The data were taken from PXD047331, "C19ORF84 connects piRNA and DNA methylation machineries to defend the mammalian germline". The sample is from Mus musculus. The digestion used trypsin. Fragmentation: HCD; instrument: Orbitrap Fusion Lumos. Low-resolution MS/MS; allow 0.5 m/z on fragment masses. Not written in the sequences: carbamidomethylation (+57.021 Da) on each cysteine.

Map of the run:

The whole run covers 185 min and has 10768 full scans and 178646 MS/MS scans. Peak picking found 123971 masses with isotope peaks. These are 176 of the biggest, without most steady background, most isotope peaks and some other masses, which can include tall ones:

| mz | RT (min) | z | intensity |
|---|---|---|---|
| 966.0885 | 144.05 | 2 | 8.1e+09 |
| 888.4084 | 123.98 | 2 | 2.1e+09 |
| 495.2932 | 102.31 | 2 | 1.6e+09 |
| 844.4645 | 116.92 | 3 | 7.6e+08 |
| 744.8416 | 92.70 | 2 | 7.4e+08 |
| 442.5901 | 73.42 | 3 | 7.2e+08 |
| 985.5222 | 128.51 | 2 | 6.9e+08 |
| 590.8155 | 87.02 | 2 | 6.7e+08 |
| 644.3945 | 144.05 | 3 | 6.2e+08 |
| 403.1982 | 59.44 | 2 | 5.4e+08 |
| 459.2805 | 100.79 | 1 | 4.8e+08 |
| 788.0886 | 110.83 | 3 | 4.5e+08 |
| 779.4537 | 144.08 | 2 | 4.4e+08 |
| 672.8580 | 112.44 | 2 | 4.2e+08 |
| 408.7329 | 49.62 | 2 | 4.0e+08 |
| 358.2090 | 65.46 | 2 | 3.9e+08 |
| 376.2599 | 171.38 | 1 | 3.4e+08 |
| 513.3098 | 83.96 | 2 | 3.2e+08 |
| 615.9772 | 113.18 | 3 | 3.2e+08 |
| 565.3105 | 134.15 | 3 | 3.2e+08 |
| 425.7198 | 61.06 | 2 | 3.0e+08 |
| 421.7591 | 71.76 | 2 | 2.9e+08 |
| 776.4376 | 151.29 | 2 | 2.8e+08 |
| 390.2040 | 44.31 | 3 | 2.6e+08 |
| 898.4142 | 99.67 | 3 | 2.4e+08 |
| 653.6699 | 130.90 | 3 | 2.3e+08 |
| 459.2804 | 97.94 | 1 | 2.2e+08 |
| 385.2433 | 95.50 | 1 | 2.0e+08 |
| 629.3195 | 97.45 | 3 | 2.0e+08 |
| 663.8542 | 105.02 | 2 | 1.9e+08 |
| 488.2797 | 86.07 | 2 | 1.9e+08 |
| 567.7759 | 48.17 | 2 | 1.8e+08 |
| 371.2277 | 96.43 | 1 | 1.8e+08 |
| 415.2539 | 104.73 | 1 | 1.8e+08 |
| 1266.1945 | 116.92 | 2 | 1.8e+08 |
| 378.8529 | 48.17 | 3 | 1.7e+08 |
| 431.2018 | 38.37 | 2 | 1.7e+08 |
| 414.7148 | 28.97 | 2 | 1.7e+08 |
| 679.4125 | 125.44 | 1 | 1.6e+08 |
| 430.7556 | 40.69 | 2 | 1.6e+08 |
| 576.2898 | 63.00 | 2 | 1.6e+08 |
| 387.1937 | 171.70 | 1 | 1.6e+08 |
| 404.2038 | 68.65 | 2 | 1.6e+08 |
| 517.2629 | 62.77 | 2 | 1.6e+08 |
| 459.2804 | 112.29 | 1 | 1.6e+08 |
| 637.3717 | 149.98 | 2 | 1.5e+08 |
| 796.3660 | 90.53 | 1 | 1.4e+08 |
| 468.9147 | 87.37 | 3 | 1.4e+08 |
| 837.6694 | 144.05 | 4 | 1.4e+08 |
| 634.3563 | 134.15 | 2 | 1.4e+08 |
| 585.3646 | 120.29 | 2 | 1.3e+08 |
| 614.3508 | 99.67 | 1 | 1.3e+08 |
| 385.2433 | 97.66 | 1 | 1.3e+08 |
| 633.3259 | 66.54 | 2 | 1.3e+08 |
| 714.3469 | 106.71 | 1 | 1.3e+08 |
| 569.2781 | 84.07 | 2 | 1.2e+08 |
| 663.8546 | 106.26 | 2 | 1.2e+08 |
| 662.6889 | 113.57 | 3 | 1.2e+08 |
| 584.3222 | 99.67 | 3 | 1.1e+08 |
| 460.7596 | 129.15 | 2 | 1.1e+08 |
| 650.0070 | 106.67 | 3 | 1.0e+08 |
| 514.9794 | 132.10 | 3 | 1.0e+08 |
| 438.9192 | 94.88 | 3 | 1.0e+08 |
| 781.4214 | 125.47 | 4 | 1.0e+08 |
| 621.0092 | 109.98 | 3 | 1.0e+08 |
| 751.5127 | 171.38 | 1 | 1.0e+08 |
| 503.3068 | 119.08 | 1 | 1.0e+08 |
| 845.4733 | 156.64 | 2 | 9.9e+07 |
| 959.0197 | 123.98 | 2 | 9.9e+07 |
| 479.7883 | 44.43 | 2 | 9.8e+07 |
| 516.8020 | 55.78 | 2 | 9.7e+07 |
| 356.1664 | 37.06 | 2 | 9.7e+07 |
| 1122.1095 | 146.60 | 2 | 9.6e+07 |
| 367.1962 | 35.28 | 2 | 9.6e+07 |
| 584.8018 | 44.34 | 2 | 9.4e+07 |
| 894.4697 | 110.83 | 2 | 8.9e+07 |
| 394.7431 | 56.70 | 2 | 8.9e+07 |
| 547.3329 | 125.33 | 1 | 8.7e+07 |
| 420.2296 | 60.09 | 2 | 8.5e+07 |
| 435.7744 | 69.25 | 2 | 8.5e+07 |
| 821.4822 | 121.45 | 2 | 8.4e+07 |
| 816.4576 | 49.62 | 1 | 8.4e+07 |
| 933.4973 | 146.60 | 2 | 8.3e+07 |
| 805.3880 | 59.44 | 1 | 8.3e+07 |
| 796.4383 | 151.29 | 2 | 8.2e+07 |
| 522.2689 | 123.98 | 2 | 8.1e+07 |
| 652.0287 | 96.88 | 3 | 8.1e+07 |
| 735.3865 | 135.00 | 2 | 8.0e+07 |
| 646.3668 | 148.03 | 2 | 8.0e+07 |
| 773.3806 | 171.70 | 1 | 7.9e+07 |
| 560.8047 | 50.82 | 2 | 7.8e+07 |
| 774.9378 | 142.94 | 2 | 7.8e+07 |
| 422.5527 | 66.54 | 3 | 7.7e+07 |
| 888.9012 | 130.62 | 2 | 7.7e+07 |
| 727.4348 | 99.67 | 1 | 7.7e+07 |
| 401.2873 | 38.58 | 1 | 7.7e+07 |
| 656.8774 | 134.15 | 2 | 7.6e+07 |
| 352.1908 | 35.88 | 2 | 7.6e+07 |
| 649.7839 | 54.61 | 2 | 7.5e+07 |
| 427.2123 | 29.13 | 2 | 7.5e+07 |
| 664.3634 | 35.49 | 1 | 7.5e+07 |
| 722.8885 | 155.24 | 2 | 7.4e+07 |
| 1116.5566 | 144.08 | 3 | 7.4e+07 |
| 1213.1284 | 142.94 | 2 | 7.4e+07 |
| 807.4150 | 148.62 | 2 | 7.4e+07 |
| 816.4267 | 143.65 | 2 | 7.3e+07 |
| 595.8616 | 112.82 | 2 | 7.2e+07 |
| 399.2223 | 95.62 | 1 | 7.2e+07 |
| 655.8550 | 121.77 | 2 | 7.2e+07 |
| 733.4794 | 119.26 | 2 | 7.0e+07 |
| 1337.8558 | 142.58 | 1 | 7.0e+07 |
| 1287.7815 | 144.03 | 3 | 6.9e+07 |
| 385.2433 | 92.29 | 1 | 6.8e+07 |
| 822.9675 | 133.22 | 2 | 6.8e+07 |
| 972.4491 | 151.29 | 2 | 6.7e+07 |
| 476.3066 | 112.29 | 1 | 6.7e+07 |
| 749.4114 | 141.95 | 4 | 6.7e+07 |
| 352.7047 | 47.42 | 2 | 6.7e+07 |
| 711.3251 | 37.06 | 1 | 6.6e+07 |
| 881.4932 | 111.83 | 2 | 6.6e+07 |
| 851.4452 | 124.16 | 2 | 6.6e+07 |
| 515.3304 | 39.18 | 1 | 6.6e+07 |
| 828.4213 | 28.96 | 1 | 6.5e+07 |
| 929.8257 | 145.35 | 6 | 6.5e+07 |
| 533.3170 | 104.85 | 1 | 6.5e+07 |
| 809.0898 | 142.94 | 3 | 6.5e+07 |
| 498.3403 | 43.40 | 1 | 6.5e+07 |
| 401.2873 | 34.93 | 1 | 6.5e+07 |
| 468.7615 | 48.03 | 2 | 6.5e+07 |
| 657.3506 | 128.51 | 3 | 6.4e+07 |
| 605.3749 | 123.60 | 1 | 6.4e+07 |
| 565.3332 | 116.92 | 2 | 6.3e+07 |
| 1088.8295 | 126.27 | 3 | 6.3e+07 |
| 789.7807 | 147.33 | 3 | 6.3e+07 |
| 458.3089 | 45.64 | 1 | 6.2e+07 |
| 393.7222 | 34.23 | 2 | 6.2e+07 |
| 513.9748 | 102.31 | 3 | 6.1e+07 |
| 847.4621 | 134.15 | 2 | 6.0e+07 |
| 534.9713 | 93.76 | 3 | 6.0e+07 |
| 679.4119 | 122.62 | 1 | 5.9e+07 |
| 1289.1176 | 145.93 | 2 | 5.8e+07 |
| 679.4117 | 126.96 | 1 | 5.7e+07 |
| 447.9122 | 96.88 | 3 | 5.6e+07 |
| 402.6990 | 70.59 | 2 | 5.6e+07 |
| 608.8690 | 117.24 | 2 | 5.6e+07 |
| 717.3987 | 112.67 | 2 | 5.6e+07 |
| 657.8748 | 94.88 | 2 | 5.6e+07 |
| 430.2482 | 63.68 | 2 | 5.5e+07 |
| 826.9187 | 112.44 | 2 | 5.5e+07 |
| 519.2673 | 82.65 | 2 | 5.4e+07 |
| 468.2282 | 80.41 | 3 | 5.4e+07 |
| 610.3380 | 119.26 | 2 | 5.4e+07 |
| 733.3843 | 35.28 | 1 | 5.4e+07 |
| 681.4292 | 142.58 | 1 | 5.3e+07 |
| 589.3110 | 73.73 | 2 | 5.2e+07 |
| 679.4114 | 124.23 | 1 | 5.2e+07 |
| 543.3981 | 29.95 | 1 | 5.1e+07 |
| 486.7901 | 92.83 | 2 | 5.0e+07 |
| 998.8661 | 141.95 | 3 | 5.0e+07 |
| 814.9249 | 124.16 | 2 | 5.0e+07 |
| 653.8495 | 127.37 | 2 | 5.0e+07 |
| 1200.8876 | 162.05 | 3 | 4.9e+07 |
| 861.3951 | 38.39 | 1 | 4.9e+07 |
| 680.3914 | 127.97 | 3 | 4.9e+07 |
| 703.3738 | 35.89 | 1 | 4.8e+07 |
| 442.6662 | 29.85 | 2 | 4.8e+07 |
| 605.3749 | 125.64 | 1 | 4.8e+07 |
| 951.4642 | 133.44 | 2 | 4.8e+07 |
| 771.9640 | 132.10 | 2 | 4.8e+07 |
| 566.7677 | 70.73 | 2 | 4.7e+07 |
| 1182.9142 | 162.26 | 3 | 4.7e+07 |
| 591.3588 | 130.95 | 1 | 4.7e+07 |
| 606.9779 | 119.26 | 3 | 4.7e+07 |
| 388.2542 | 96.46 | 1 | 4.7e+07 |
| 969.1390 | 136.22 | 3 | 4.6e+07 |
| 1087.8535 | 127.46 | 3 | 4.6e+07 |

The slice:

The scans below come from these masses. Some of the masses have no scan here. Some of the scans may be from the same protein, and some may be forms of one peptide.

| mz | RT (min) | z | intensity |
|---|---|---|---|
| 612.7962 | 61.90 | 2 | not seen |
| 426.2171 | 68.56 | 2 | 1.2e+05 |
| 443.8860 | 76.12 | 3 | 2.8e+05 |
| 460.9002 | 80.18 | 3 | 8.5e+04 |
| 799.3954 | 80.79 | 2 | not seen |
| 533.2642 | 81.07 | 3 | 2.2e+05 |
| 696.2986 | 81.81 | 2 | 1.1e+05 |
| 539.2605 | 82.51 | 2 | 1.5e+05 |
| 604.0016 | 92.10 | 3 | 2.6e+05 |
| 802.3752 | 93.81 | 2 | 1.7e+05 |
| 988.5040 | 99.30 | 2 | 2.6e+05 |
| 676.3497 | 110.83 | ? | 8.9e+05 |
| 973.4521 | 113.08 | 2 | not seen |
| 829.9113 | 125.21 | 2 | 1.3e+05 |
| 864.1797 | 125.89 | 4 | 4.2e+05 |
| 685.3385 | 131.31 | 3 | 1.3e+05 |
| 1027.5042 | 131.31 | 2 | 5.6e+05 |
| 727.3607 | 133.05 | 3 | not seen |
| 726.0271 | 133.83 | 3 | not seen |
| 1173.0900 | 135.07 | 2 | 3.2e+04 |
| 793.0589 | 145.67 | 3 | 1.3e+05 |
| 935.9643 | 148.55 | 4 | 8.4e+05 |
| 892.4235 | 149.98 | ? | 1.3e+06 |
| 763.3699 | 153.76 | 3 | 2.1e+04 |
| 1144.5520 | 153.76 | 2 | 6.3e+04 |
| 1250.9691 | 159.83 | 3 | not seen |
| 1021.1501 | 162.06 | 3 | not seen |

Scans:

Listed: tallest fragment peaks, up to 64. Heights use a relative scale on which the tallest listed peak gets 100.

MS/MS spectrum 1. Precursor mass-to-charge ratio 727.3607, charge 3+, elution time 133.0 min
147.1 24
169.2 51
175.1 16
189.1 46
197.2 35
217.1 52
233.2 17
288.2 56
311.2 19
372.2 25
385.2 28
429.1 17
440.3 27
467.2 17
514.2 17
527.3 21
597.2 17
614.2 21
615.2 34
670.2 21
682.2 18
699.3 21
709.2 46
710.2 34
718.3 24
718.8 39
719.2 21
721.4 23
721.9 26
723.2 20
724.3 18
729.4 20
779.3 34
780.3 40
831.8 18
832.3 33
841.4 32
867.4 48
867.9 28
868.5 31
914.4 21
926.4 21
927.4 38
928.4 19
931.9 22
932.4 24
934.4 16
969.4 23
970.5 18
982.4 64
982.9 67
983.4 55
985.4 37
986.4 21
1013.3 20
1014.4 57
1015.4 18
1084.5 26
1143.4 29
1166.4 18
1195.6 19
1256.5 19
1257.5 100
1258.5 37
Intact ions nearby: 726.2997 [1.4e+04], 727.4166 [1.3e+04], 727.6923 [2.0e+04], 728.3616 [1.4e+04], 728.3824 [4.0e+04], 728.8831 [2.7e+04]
Plausible peptides: {"SETEASLQHLVAW[+3.9949]FQSSQK": "probable"}
Identified fragments:
147.1 → y1 +K
914.4 → y7
985.4 → y8 +A
1084.5 → y9 +V
832.3 → y14^2+
867.4 → y15^2+ +A
932.4 → y16^2+ +E
982.9 → y17^2+ +T
217.1 → b2 +SE
718.3 → b7
1195.6 → b11
429.1 → b4-H2O
189.1 → a2
721.4 → precursor-H2O^3+
986.4 → y8 isotope

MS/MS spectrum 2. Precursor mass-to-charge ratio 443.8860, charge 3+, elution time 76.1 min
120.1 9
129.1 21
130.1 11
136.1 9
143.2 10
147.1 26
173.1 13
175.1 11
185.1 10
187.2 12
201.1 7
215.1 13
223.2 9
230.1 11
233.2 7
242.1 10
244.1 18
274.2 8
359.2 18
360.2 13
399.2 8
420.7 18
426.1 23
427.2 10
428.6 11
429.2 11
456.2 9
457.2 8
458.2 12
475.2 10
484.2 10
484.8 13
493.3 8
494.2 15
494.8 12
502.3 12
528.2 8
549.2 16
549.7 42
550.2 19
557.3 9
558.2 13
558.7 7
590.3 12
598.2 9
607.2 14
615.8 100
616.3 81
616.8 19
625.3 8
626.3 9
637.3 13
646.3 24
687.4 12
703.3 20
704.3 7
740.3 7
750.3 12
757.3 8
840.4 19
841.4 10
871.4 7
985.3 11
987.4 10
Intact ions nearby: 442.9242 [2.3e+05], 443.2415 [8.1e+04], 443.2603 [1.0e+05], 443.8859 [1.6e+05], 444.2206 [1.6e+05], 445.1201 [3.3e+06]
Plausible peptides: {"VDQFHLDDNVK": "secure"}
Identified fragments:
147.1 → y1 +K
360.2 → y3 +NV
475.2 → y4 +D
590.3 → y5 +D
703.3 → y6 +L
840.4 → y7 +H
420.7 → y7^2+
494.2 → y8^2+ +F
558.2 → y9^2+ +Q
615.8 → y10^2+ +D
215.1 → b2 +VD
740.3 → b6
129.1 → y1-H2O
458.2 → y4-NH3
187.2 → a2
549.7 → y9-H2O^2+ or y9-NH3^2+
120.1 → imm(F)
704.3 → y6 isotope
841.4 → y7 isotope

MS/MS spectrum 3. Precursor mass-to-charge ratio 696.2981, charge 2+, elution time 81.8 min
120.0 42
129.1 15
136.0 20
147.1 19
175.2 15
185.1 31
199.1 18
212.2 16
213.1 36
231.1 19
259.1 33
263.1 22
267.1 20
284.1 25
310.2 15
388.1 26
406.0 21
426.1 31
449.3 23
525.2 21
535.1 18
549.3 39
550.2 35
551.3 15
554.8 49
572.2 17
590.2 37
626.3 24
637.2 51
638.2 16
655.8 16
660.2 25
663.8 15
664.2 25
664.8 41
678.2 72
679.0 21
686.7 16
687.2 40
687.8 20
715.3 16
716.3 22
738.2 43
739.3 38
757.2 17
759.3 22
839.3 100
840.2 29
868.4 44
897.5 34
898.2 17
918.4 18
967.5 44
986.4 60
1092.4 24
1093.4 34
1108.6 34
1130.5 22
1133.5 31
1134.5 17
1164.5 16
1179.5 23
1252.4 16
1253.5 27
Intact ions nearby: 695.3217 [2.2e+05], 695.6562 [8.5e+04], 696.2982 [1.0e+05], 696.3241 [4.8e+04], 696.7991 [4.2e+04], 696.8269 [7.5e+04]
Plausible peptides: {"EEFFTTSSCAGR": "secure"}
Identified fragments:
175.2 → y1 +R
550.2 → y5
637.2 → y6 +S
738.2 → y7 +T
839.3 → y8 +T
986.4 → y9 +F
1133.5 → y10 +F
259.1 → b2 +EE
406.0 → b3 +F
388.1 → b3-H2O
535.1 → b4-H2O
231.1 → a2
525.2 → a4
626.3 → a5
687.2 → precursor-H2O^2+
120.0 → imm(F)
551.3 → y5 isotope
638.2 → y6 isotope
840.2 → y8 isotope
1134.5 → y10 isotope

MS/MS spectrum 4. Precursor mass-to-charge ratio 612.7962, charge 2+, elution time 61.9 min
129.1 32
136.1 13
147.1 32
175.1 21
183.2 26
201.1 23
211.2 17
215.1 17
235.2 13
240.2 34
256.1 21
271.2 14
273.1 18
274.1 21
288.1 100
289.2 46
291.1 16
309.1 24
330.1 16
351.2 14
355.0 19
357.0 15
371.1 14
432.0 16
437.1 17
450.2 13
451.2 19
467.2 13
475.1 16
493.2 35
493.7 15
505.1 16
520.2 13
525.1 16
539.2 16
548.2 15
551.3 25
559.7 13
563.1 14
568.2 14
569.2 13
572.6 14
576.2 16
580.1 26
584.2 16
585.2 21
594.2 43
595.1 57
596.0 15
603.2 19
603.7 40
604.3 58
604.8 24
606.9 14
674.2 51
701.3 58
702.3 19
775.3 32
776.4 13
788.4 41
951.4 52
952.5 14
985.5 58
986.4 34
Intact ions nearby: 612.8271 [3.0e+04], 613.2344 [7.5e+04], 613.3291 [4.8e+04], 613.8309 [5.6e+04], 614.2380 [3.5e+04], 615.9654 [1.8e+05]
Plausible peptides: {"SSVYSPESNVR": "secure"}
Identified fragments:
475.1 → y4
604.3 → y5 +E
701.3 → y6 +P
351.2 → y6^2+
788.4 → y7 +S
437.1 → b4
256.1 → b3-H2O
603.2 → b6-H2O
147.1 → a2
175.1 → y1 or b2
274.1 → y2 or b3
951.4 → y8 or b9
603.7 → precursor-H2O^2+
136.1 → imm(Y)
702.3 → y6 isotope

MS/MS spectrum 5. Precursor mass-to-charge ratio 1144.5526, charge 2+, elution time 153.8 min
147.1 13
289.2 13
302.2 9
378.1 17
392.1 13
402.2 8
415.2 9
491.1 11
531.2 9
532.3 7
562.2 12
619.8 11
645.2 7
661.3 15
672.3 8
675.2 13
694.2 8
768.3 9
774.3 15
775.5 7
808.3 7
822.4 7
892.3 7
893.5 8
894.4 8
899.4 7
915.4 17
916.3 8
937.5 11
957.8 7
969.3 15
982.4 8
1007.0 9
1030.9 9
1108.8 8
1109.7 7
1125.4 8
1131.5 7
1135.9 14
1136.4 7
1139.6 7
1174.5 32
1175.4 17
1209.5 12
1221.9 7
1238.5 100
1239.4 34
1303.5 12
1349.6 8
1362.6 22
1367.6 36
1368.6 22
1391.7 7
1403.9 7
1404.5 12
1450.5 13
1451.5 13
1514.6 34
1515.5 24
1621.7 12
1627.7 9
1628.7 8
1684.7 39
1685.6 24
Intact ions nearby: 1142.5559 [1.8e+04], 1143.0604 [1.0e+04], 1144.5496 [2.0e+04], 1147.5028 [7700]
Plausible peptides: {"VDYLLGLFEPGDM[+15.9949]QYELNR": "secure"}
Identified fragments:
289.2 → y2 +NR
402.2 → y3 +L
531.2 → y4 +E
694.2 → y5 +Y
822.4 → y6 +Q
969.3 → y7 +M[+15.9949]
1238.5 → y10 +PGD
619.8 → y10^2+
1367.6 → y11 +E
1514.6 → y12 +F
1627.7 → y13 +L
1684.7 → y14 +G
899.4 → y15^2+ +L
378.1 → b3 +VDY
491.1 → b4 +L
661.3 → b6 +LG
774.3 → b7 +L
562.2 → y9-H2O^2+
1349.6 → y11-H2O
675.2 → y11-H2O^2+
893.5 → a8
1239.4 → y10 isotope
1368.6 → y11 isotope
1515.5 → y12 isotope
1628.7 → y13 isotope
1685.6 → y14 isotope

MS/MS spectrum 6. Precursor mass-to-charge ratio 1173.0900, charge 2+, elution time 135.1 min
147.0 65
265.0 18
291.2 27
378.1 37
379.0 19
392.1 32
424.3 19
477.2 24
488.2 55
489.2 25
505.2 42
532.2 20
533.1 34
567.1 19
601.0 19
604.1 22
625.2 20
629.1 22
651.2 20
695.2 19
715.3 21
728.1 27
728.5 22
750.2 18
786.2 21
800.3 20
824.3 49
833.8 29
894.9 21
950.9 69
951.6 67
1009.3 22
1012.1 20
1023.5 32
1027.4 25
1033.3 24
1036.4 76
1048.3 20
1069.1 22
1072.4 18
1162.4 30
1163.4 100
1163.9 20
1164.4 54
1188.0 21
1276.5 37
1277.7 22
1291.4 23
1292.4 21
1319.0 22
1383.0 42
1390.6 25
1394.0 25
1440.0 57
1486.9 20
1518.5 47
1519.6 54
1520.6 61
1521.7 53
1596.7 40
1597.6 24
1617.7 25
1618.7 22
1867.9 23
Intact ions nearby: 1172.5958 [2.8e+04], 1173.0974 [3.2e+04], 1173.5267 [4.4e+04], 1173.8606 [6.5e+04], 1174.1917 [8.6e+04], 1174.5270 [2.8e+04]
Plausible peptides: {"TYLVSGQPLEEVITYYPPM[+15.9949]K isolated at M+1": "outside chance", "TYLVSGQ[+0.9840]PLEEVITYYPPM[+15.9949]K": "outside chance"}
A deamidated peptide is hard to tell from a heavier isotope of the unmodified one.
Identified fragments (top candidate):
147.0 → y1 +K
488.2 → y4 +PPM[+15.9949]
651.2 → y5 +Y
629.1 → y10^2+
750.2 → y12^2+ +LE
1867.9 → y16
265.0 → b2 +TY
378.1 → b3 +L
477.2 → b4 +V
1163.4 → precursor-H2O^2+

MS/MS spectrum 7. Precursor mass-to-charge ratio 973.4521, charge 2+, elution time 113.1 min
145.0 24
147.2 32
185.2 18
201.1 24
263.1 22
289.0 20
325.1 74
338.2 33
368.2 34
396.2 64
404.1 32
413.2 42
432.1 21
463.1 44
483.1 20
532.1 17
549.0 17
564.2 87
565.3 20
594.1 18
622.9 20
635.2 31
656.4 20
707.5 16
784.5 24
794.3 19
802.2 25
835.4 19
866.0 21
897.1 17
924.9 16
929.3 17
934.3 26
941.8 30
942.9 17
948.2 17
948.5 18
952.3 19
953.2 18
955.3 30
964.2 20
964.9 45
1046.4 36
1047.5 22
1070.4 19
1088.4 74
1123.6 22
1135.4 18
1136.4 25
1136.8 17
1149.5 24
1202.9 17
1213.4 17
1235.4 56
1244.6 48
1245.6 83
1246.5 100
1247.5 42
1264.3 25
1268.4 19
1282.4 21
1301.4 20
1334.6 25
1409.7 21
Plausible peptides: {"[-17.0265]-QANVSEVM[+15.9949]GPVEAAPEYR": "secure"}
Identified fragments:
338.2 → y2 +YR
564.2 → y4 +PE
635.2 → y5 +A
835.4 → y7 +EA
934.3 → y8 +V
1088.4 → y10 +GP
1235.4 → y11 +M[+15.9949]
1334.6 → y12 +V
396.2 → b4
483.1 → b5 +S
1070.4 → y10-H2O
594.1 → b6-H2O
964.2 → precursor-H2O^2+
565.3 → y4 isotope

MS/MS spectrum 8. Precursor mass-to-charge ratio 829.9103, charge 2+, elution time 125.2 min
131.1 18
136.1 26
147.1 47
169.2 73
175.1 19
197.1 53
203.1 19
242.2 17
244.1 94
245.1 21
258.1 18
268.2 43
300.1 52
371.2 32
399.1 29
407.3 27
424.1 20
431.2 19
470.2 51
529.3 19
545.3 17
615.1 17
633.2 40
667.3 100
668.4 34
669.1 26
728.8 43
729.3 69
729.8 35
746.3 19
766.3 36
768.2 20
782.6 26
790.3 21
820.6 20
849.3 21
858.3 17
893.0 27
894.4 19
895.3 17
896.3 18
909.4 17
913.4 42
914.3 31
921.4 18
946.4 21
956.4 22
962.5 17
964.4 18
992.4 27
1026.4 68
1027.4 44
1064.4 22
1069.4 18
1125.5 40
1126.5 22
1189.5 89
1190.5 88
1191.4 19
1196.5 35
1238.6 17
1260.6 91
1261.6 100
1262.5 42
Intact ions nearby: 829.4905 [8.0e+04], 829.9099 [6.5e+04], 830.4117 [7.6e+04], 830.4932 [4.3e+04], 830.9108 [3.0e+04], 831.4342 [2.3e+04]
Plausible peptides: {"SDPVAYLM[+15.9949]VPYYPK": "secure"}
Identified fragments:
147.1 → y1 +K
244.1 → y2 +P
407.3 → y3 +Y
667.3 → y5 +PY
766.3 → y6 +V
913.4 → y7 +M[+15.9949]
1026.4 → y8 +L
1189.5 → y9 +Y
1260.6 → y10 +A
728.8 → y12^2+ +PV
203.1 → b2 +SD
300.1 → b3 +P
399.1 → b4 +V
470.2 → b5 +A
633.2 → b6 +Y
746.3 → b7 +L
992.4 → b9 +M[+15.9949]V
615.1 → b6-H2O
175.1 → a2
371.2 → a4
964.4 → a9
136.1 → imm(Y)
668.4 → y5 isotope
914.3 → y7 isotope
1027.4 → y8 isotope

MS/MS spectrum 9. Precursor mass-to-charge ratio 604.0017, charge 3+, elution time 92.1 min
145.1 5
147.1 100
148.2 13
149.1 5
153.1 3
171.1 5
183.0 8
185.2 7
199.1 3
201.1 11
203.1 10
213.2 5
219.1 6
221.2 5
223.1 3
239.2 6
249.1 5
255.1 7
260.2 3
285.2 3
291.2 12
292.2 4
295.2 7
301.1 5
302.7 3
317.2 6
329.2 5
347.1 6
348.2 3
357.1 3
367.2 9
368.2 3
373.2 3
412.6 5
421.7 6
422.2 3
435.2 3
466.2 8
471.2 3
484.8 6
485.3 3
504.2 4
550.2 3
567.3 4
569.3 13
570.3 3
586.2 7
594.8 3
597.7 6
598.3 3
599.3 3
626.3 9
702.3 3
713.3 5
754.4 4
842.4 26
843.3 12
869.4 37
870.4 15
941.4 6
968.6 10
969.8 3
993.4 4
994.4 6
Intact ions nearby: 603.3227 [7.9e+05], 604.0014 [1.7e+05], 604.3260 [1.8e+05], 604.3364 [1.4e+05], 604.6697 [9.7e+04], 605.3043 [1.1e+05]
Plausible peptides: {"RPLVCSEVN[+0.9840]GQPVLLK": "secure"}
Identified fragments:
147.1 → y1 +K
260.2 → y2 +L
373.2 → y3 +L
569.3 → y5 +PV
754.4 → y7 +GQ
869.4 → y8 +N[+0.9840]
435.2 → y8^2+
968.6 → y9 +V
484.8 → y9^2+
367.2 → b3 +RPL
466.2 → b4 +V
626.3 → b5 +C
713.3 → b6 +S
842.4 → b7 +E
941.4 → b8 +V
471.2 → b8^2+
570.3 → y5 isotope
843.3 → b7 isotope
870.4 → y8 isotope

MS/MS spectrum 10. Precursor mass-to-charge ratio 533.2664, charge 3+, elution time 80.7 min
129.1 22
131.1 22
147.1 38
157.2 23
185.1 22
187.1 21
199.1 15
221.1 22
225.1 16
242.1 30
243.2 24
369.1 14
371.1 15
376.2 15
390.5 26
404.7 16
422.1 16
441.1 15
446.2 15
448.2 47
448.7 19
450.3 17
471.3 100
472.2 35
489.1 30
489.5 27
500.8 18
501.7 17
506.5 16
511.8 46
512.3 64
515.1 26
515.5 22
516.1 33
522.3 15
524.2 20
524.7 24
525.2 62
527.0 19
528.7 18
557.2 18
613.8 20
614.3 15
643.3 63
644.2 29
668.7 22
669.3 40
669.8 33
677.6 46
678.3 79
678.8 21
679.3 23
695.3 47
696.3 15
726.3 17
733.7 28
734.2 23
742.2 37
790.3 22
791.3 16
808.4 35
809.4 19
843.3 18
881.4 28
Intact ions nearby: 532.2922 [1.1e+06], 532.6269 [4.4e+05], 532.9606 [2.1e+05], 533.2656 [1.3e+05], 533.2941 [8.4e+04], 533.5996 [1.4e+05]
Plausible peptides: {"GNIHICLM[+15.9949]GDPGVAK": "secure"}
Identified fragments:
147.1 → y1 +K
471.3 → y5
643.3 → y7 +GD
790.3 → y8 +M[+15.9949]
422.1 → b4
695.3 → b6 +IC
808.4 → b7 +L
404.7 → b7^2+
726.3 → b14^2+
678.3 → b6-NH3
472.2 → y5 isotope
644.2 → y7 isotope
696.3 → b6 isotope
809.4 → b7 isotope

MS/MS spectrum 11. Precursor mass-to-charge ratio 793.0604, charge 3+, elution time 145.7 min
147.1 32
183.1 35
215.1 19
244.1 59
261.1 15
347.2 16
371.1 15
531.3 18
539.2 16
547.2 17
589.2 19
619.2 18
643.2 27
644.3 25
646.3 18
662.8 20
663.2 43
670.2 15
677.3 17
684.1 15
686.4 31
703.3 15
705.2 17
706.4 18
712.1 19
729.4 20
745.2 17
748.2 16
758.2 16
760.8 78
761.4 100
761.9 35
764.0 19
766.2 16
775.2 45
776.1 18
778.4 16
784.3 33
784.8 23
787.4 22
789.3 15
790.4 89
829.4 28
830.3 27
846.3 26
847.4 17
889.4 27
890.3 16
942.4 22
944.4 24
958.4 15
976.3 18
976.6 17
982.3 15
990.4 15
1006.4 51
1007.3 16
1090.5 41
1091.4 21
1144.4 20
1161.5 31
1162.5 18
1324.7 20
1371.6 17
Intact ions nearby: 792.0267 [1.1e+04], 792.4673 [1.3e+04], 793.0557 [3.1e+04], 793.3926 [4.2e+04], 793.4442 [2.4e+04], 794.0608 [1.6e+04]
Plausible peptides: {"IGCSLSEVCPLANSVFGNLDPK": "probable"}
Identified fragments:
147.1 → y1 +K
244.1 → y2 +P
643.2 → y6
790.4 → y7 +F
889.4 → y8 +V
1090.5 → y10 +NS
1161.5 → y11 +A
1371.6 → y13 +PL
686.4 → y13^2+
766.2 → y14^2+ +C
531.3 → b5
846.3 → b8 +SEV
1006.4 → b9 +C
958.4 → y9-H2O
677.3 → y13-H2O^2+
944.4 → b18-H2O^2+
847.4 → b8 isotope
890.3 → y8 isotope
1007.3 → b9 isotope
1091.4 → y10 isotope
1162.5 → y11 isotope

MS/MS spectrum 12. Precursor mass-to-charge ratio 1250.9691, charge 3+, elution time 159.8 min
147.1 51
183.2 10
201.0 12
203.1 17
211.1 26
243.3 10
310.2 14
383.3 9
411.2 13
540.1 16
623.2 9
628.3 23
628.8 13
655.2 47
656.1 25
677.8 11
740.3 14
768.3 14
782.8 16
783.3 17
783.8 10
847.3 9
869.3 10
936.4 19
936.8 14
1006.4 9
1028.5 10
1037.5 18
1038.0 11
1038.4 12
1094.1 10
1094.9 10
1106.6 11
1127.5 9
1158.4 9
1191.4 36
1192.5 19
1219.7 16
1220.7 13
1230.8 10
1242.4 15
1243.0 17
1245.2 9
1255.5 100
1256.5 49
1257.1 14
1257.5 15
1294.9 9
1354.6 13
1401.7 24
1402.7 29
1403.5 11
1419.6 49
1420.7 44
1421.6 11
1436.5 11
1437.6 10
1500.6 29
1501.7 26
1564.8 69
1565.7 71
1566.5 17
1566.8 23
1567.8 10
Plausible peptides: {"ELAPQFHIPWSIPLEAEDIPIVPTTSGTM[+15.9949]M[+15.9949]ELR": "probable"}
Identified fragments:
869.3 → y7
1158.4 → y10 +TTS
1255.5 → y11 +P
628.3 → y11^2+
1354.6 → y12 +V
677.8 → y12^2+
1564.8 → y14 +PI
782.8 → y14^2+
411.2 → b4
936.4 → b8
1219.7 → b10 +PW
1419.6 → b12 +SI
1037.5 → b18^2+
1094.1 → b19^2+ +I
1401.7 → b12-H2O
1402.7 → b12-NH3
1028.5 → b18-H2O^2+
1245.2 → precursor-H2O^3+
1220.7 → b10 isotope
1256.5 → y11 isotope
1403.5 → b12-NH3 isotope
1420.7 → b12 isotope
1565.7 → y14 isotope

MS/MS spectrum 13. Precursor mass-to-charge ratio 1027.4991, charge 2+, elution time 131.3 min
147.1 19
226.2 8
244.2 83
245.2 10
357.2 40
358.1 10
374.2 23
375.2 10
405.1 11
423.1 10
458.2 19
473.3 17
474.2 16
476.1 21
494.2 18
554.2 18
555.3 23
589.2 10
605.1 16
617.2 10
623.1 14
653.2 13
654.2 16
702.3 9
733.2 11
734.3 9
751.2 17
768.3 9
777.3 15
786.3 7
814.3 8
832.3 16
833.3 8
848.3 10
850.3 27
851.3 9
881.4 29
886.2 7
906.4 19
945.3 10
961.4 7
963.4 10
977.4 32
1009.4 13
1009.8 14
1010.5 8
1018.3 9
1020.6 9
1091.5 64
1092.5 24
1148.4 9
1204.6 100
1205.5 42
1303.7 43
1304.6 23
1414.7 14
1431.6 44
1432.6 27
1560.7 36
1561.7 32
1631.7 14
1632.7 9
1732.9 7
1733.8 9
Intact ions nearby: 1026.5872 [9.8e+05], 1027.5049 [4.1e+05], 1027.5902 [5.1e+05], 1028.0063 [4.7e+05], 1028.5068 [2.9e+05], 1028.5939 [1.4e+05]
Plausible peptides: {"SSM[+15.9949]TAEQVLNAECFLLPK": "secure"}
Identified fragments:
244.2 → y2 +PK
357.2 → y3 +L
617.2 → y5 +FL
777.3 → y6 +C
906.4 → y7 +E
977.4 → y8 +A
1091.5 → y9 +N
1204.6 → y10 +L
1303.7 → y11 +V
1431.6 → y12 +Q
1560.7 → y13 +E
1631.7 → y14 +A
1732.9 → y15 +T
423.1 → b4
494.2 → b5 +A
623.1 → b6 +E
751.2 → b7 +Q
850.3 → b8 +V
963.4 → b9 +L
1148.4 → b11 +NA
1414.7 → y12-NH3
405.1 → b4-H2O
476.1 → b5-H2O
733.2 → b7-H2O
832.3 → b8-H2O
945.3 → b9-H2O
147.1 → y1 or a2
1018.3 → precursor-H2O^2+
358.1 → y3 isotope
851.3 → b8 isotope
1092.5 → y9 isotope
1205.5 → y10 isotope
1304.6 → y11 isotope
1432.6 → y12 isotope
1561.7 → y13 isotope
1632.7 → y14 isotope
1733.8 → y15 isotope

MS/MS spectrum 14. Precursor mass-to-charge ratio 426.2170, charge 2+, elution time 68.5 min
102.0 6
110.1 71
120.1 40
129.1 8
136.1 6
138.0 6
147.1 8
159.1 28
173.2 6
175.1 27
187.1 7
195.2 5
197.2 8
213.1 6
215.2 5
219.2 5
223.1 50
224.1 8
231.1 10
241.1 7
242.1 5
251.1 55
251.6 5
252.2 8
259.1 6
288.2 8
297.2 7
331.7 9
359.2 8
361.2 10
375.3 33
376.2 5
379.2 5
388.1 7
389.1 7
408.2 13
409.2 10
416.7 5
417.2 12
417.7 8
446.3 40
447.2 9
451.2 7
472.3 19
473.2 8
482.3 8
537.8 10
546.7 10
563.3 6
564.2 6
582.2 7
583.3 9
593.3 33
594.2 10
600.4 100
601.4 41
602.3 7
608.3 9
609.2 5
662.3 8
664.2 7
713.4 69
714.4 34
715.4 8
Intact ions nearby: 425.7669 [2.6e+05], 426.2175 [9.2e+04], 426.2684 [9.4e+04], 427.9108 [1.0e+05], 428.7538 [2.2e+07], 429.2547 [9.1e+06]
Plausible peptides: {"EEFASIR": "probable"}
Identified fragments:
175.1 → y1 +R
288.2 → y2 +I
375.3 → y3 +S
446.3 → y4 +A
593.3 → y5 +F
259.1 → b2 +EE
564.2 → b5 +FAS
241.1 → b2-H2O
388.1 → b3-H2O
102.0 → a1
231.1 → a2
417.2 → precursor-H2O^2+
120.1 → imm(F)
376.2 → y3 isotope
447.2 → y4 isotope
594.2 → y5 isotope

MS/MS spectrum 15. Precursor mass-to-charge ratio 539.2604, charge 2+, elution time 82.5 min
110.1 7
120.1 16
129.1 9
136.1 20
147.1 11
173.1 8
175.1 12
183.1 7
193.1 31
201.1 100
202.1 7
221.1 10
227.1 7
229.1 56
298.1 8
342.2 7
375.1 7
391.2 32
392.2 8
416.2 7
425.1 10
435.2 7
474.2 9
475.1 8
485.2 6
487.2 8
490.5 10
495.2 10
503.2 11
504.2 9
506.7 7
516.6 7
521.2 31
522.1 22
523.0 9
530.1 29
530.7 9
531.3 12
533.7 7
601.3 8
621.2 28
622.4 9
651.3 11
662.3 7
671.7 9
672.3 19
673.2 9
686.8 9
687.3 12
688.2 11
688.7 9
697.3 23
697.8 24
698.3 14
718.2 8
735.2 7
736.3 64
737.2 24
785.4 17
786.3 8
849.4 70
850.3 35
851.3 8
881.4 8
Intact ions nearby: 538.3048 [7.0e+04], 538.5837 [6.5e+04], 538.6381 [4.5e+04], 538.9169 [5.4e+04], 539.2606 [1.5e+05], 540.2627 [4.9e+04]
Plausible peptides: {"DLLDTEPM[+15.9949]K": "secure"}
Identified fragments:
147.1 → y1 +K
391.2 → y3 +PM[+15.9949]
621.2 → y5 +TE
736.3 → y6 +D
849.4 → y7 +L
229.1 → b2 +DL
342.2 → b3 +L
687.3 → b6 +DTE
129.1 → y1-H2O
503.2 → y4-NH3
718.2 → y6-H2O
416.2 → y7-H2O^2+
201.1 → a2
530.1 → precursor-H2O^2+
392.2 → y3 isotope
622.4 → y5 isotope
737.2 → y6 isotope
850.3 → y7 isotope

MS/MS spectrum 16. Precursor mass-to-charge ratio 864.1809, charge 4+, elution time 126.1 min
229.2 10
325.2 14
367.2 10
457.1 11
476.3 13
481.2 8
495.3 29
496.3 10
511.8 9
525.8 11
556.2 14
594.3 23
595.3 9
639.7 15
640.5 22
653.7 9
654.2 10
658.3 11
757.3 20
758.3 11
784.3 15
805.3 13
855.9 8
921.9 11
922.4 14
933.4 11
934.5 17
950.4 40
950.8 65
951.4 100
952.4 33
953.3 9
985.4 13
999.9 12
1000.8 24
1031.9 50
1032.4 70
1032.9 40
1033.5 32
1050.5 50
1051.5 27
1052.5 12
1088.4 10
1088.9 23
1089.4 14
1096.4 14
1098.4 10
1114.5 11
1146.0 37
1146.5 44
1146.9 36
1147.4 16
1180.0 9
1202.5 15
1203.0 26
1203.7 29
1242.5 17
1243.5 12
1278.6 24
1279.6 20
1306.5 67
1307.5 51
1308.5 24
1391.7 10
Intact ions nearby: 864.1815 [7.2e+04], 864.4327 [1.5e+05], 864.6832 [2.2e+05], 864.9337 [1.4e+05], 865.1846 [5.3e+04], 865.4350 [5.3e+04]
Plausible peptides: {"GLKPVPDDEVIDLYGGTQHIPLYQM[+15.9949]SGFYGK": "secure"}
Identified fragments:
367.2 → y3 +YGK
658.3 → y6 +SGF
805.3 → y7 +M[+15.9949]
933.4 → y8 +Q
1096.4 → y9 +Y
1306.5 → y11 +PL
922.4 → y16^2+
950.8 → y17^2+ +G
1032.4 → y18^2+ +Y
1088.4 → y19^2+ +L
1146.5 → y20^2+ +D
1203.0 → y21^2+ +I
495.3 → b5
951.4 → b9
476.3 → b9^2+
1050.5 → b10 +V
525.8 → b10^2+
1278.6 → b12 +ID
639.7 → b12^2+
1391.7 → b13 +L
934.5 → b9-NH3
952.4 → b9 isotope
1051.5 → b10 isotope
1279.6 → b12 isotope
1307.5 → y11 isotope

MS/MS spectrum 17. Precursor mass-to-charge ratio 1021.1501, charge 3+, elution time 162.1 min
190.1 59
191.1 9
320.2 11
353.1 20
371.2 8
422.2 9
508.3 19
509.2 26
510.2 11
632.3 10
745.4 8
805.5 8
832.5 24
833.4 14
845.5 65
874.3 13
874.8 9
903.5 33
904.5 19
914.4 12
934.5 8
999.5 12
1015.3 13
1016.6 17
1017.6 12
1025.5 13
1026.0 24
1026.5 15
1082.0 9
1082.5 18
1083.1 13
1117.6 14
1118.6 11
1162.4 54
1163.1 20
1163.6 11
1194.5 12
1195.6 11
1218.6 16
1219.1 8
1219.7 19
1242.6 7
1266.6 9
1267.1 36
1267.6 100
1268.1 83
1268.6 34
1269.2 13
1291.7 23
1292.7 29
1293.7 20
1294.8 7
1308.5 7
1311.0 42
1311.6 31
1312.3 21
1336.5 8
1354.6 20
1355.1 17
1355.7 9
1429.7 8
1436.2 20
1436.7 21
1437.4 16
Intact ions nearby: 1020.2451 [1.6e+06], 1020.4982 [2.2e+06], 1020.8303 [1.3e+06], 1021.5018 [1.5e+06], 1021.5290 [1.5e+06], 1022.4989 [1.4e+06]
Plausible peptides: {"FGNDLSDAM[+15.9949]QVLDEGSFTTLASLNELEK isolated at M+1": "favoured", "FGN[+0.9840]DLSDAM[+15.9949]QVLDEGSFTTLASLNELEK": "outside chance"}
A deamidated peptide is hard to tell from a heavier isotope of the unmodified one.
Identified fragments (top candidate):
632.3 → y5
745.4 → y6 +L
832.5 → y7 +S
903.5 → y8 +A
1016.6 → y9 +L
1117.6 → y10 +T
1218.6 → y11 +T
1194.5 → b11
1336.5 → b25^2+
371.2 → y3-H2O
999.5 → y9-NH3
833.4 → y7 isotope
904.5 → y8 isotope
1017.6 → y9 isotope
1118.6 → y10 isotope
1195.6 → b11 isotope

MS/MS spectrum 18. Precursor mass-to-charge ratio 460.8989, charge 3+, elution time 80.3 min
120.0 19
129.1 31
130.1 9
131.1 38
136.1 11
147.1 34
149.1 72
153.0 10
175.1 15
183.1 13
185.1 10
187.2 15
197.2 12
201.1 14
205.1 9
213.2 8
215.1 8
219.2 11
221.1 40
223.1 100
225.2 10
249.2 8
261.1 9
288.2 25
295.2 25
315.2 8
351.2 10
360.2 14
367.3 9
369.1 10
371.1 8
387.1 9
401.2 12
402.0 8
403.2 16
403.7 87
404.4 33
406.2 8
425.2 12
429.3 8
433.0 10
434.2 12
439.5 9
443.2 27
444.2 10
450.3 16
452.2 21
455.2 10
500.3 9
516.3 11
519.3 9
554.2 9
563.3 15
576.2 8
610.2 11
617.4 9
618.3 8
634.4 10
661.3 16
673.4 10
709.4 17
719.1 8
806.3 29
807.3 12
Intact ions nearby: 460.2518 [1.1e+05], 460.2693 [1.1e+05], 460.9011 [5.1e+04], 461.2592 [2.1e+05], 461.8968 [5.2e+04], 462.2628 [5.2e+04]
Plausible peptides: {"AEKDCDVLVGFK": "secure"}
Identified fragments:
147.1 → y1 +K
351.2 → y3 +GF
450.3 → y4 +V
563.3 → y5 +L
201.1 → b2 +AE
223.1 → b4^2+ +KD
360.2 → b6^2+ +CD
129.1 → y1-H2O
183.1 → b2-H2O
455.2 → precursor-H2O^3+
120.0 → imm(F)

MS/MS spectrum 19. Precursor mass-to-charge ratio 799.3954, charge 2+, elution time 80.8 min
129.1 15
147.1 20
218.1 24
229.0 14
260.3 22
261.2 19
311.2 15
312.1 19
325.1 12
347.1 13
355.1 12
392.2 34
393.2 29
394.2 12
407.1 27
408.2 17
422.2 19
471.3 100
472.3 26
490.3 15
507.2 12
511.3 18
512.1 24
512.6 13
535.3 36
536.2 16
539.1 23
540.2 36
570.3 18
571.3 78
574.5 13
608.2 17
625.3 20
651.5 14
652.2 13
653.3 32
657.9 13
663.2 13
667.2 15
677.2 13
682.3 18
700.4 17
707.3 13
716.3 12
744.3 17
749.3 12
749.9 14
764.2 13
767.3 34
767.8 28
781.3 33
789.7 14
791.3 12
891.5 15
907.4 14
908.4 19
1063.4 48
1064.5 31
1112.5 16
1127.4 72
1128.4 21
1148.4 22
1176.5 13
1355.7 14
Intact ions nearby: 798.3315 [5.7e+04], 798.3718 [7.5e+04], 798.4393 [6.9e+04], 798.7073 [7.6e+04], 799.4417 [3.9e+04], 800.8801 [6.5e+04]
Same neutral mass as scan 10, at another charge and at about the same time. The peaks in common include that scan's b4, y1 and y5.
Plausible peptides: {"GNIHICLM[+15.9949]GDPGVAK": "probable"}
Identified fragments:
147.1 → y1 +K
218.1 → y2 +A
471.3 → y5 +PGV
1063.4 → y10
1176.5 → y11 +I
422.2 → b4
535.3 → b5 +I
1127.4 → b10
129.1 → y1-H2O
625.3 → y7-H2O
677.2 → b6-H2O
667.2 → a6
507.2 → a5 or b9^2+
472.3 → y5 isotope
536.2 → b5 isotope
1064.5 → y10 isotope
1128.4 → b10 isotope

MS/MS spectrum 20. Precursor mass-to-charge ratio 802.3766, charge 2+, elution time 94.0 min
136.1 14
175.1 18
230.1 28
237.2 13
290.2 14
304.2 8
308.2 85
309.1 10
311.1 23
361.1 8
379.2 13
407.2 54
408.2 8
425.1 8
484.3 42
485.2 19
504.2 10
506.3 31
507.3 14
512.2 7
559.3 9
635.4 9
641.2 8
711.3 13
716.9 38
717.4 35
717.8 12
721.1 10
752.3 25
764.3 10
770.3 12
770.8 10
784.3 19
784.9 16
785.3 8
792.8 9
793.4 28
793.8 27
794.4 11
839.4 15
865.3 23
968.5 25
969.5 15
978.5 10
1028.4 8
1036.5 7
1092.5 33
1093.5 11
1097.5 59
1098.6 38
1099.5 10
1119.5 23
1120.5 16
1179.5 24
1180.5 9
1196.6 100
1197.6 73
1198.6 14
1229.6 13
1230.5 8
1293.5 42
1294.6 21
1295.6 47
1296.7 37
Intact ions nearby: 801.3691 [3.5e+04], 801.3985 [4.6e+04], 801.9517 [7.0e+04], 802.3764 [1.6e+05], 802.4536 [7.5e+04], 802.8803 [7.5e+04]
Plausible peptides: {"YM[+15.9949]NSGGLLTM[+15.9949]SLER": "secure"}
Identified fragments:
175.1 → y1 +R
304.2 → y2 +E
504.2 → y4 +SL
752.3 → y6 +TM[+15.9949]
865.3 → y7 +L
978.5 → y8 +L
1092.5 → y10 +GG
1179.5 → y11 +S
1293.5 → y12 +N
311.1 → b2 +YM[+15.9949]
425.1 → b3 +N
512.2 → b4 +S
721.1 → b7-H2O or y13^2+
793.4 → precursor-H2O^2+
1093.5 → y10 isotope
1180.5 → y11 isotope
1294.6 → y12 isotope

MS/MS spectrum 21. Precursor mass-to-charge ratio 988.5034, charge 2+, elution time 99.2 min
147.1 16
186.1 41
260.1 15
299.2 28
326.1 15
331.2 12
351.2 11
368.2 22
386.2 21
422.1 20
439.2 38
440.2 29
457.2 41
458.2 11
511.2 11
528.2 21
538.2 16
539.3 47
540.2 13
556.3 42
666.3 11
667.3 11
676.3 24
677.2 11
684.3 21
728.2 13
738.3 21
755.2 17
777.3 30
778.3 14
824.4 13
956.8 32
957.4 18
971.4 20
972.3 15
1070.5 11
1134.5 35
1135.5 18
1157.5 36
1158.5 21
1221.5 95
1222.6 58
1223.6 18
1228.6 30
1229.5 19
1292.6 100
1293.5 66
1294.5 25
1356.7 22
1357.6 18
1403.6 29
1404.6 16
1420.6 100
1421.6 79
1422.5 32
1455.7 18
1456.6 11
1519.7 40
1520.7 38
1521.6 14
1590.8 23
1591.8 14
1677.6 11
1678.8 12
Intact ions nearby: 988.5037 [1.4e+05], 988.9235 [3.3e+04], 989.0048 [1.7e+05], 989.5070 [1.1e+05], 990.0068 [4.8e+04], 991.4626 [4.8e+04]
Plausible peptides: {"ANLSAVQASM[+15.9949]PLTSEEALK": "secure"}
Identified fragments:
147.1 → y1 +K
260.1 → y2 +L
331.2 → y3 +A
676.3 → y6 +SEE
777.3 → y7 +T
1134.5 → y10 +M[+15.9949]PL
1221.5 → y11 +S
1292.6 → y12 +A
1420.6 → y13 +Q
1519.7 → y14 +V
1590.8 → y15 +A
1677.6 → y16 +S
186.1 → b2 +AN
299.2 → b3 +L
386.2 → b4 +S
457.2 → b5 +A
556.3 → b6 +V
684.3 → b7 +Q
755.2 → b8 +A
1403.6 → y13-NH3
368.2 → b4-H2O
439.2 → b5-H2O
538.2 → b6-H2O
539.3 → b6-NH3
666.3 → b7-H2O
667.3 → b7-NH3
738.3 → b8-NH3
824.4 → b9-H2O
971.4 → b10-H2O
528.2 → a6
458.2 → b5 isotope
540.2 → b6-NH3 isotope
677.2 → y6 isotope
778.3 → y7 isotope
972.3 → b10-H2O isotope
1135.5 → y10 isotope
1222.6 → y11 isotope
1293.5 → y12 isotope
1404.6 → y13-NH3 isotope
1421.6 → y13 isotope
1520.7 → y14 isotope
1591.8 → y15 isotope
1678.8 → y16 isotope

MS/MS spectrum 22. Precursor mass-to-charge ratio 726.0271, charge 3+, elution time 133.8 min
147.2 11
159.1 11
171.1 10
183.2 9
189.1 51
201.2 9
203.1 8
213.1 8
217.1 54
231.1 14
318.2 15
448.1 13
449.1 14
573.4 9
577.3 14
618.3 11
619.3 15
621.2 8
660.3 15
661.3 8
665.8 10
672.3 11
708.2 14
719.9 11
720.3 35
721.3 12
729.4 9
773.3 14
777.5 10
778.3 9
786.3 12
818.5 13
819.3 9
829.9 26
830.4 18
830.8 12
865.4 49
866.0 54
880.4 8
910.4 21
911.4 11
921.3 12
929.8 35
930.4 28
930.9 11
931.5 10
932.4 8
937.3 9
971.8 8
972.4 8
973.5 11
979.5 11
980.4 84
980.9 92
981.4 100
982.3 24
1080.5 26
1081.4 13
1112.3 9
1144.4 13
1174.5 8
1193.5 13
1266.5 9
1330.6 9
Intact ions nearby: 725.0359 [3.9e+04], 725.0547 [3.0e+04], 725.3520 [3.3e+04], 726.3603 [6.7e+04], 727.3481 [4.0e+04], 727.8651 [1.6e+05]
Compared with scan 1, this peptide measures about 4.00 Da lighter. The peaks in common include that scan's b2 and y1. Shifted by that mass, divided by the ion's charge: that scan's y7 to 910.4, y8 to 981.4, y9 to 1080.5, y14^2+ to 829.9, y15^2+ to 865.4.
Plausible peptides: {"SETEASLQHLVAWFQSSQK": "secure"}
Identified fragments:
147.2 → y1 +K
449.1 → y4 +SSQ
577.3 → y5 +Q
910.4 → y7 +WF
981.4 → y8 +A
1080.5 → y9 +V
1193.5 → y10 +L
1330.6 → y11 +H
665.8 → y11^2+
786.3 → y13^2+ +LQ
829.9 → y14^2+ +S
865.4 → y15^2+ +A
929.8 → y16^2+ +E
980.9 → y17^2+ +T
217.1 → b2 +SE
318.2 → b3 +T
1266.5 → b12
777.5 → y13-H2O^2+
189.1 → a2
720.3 → precursor-H2O^3+
159.1 → imm(W)
911.4 → y7 isotope
982.3 → y8 isotope
1081.4 → y9 isotope

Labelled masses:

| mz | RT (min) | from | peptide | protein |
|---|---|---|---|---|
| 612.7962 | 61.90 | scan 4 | SSVYSPESNVR | Ppip5k2 |
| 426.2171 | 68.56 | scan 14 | EEFASIR | Stk31 |
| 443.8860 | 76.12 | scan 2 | VDQFHLDDNVK | Stk31 |
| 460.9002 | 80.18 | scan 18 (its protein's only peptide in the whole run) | AEKDCDVLVGFK | Serinc3 (rests on one peptide) |
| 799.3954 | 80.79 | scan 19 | GNIHICLM[+15.9949]GDPGVAK | Mcm7 |
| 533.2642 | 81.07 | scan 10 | GNIHICLM[+15.9949]GDPGVAK | Mcm7 |
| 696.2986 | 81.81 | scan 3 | EEFFTTSSCAGR | Tyw3 |
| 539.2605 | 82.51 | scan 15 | DLLDTEPM[+15.9949]K | Stk31 |
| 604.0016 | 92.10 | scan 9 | RPLVCSEVN[+0.9840]GQPVLLK | Stk31 |
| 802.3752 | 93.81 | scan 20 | YM[+15.9949]NSGGLLTM[+15.9949]SLER | Stk31 |
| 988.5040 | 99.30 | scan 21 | ANLSAVQASM[+15.9949]PLTSEEALK | Stk31 |
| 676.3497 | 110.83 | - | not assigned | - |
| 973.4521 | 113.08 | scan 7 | [-17.0265]-QANVSEVM[+15.9949]GPVEAAPEYR | Prpf31 |
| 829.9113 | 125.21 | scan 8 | SDPVAYLM[+15.9949]VPYYPK | Stk31 |
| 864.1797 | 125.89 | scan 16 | GLKPVPDDEVIDLYGGTQHIPLYQM[+15.9949]SGFYGK | Nt5dc2 |
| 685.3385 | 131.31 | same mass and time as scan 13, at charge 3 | SSM[+15.9949]TAEQVLNAECFLLPK | Stk31 |
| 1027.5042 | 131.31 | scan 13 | SSM[+15.9949]TAEQVLNAECFLLPK | Stk31 |
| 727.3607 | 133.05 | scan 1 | SETEASLQHLVAW[+3.9949]FQSSQK | Stk31 |
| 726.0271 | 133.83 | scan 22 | SETEASLQHLVAWFQSSQK | Stk31 |
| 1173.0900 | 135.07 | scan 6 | TYLVSGQPLEEVITYYPPM[+15.9949]K isolated at M+1 (only a guess) | Ptges2, if the peptide is right |
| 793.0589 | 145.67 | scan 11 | IGCSLSEVCPLANSVFGNLDPK | Stk31 |
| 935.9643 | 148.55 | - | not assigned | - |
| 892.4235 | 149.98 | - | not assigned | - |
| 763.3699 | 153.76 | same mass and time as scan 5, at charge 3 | VDYLLGLFEPGDM[+15.9949]QYELNR | Alpl |
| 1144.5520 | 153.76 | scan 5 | VDYLLGLFEPGDM[+15.9949]QYELNR | Alpl |
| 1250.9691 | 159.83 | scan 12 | ELAPQFHIPWSIPLEAEDIPIVPTTSGTM[+15.9949]M[+15.9949]ELR | Ppip5k2 |
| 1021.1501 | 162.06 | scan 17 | FGNDLSDAM[+15.9949]QVLDEGSFTTLASLNELEK isolated at M+1 (uncertain) | Stk31 |

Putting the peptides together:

- Scans 1, 2, 8, 9, 11, 13, 14, 15, 17, 20, 21 and 22: 11 peptides of Serine/threonine-protein kinase 31 (Stk31, Q99MW1). These scans cover residues 61-82, 386-413, 508-533, 716-738, 744-759, 802-834, 939-949 and 960-977 of its 1018 residues.
- Scans 4 and 12: 2 peptides of Inositol hexakisphosphate and diphosphoinositol-pentakisphosphate kinase 2 (Ppip5k2, Q6ZQB6). These scans cover residues 225-235 and 355-387 of its 1129 residues.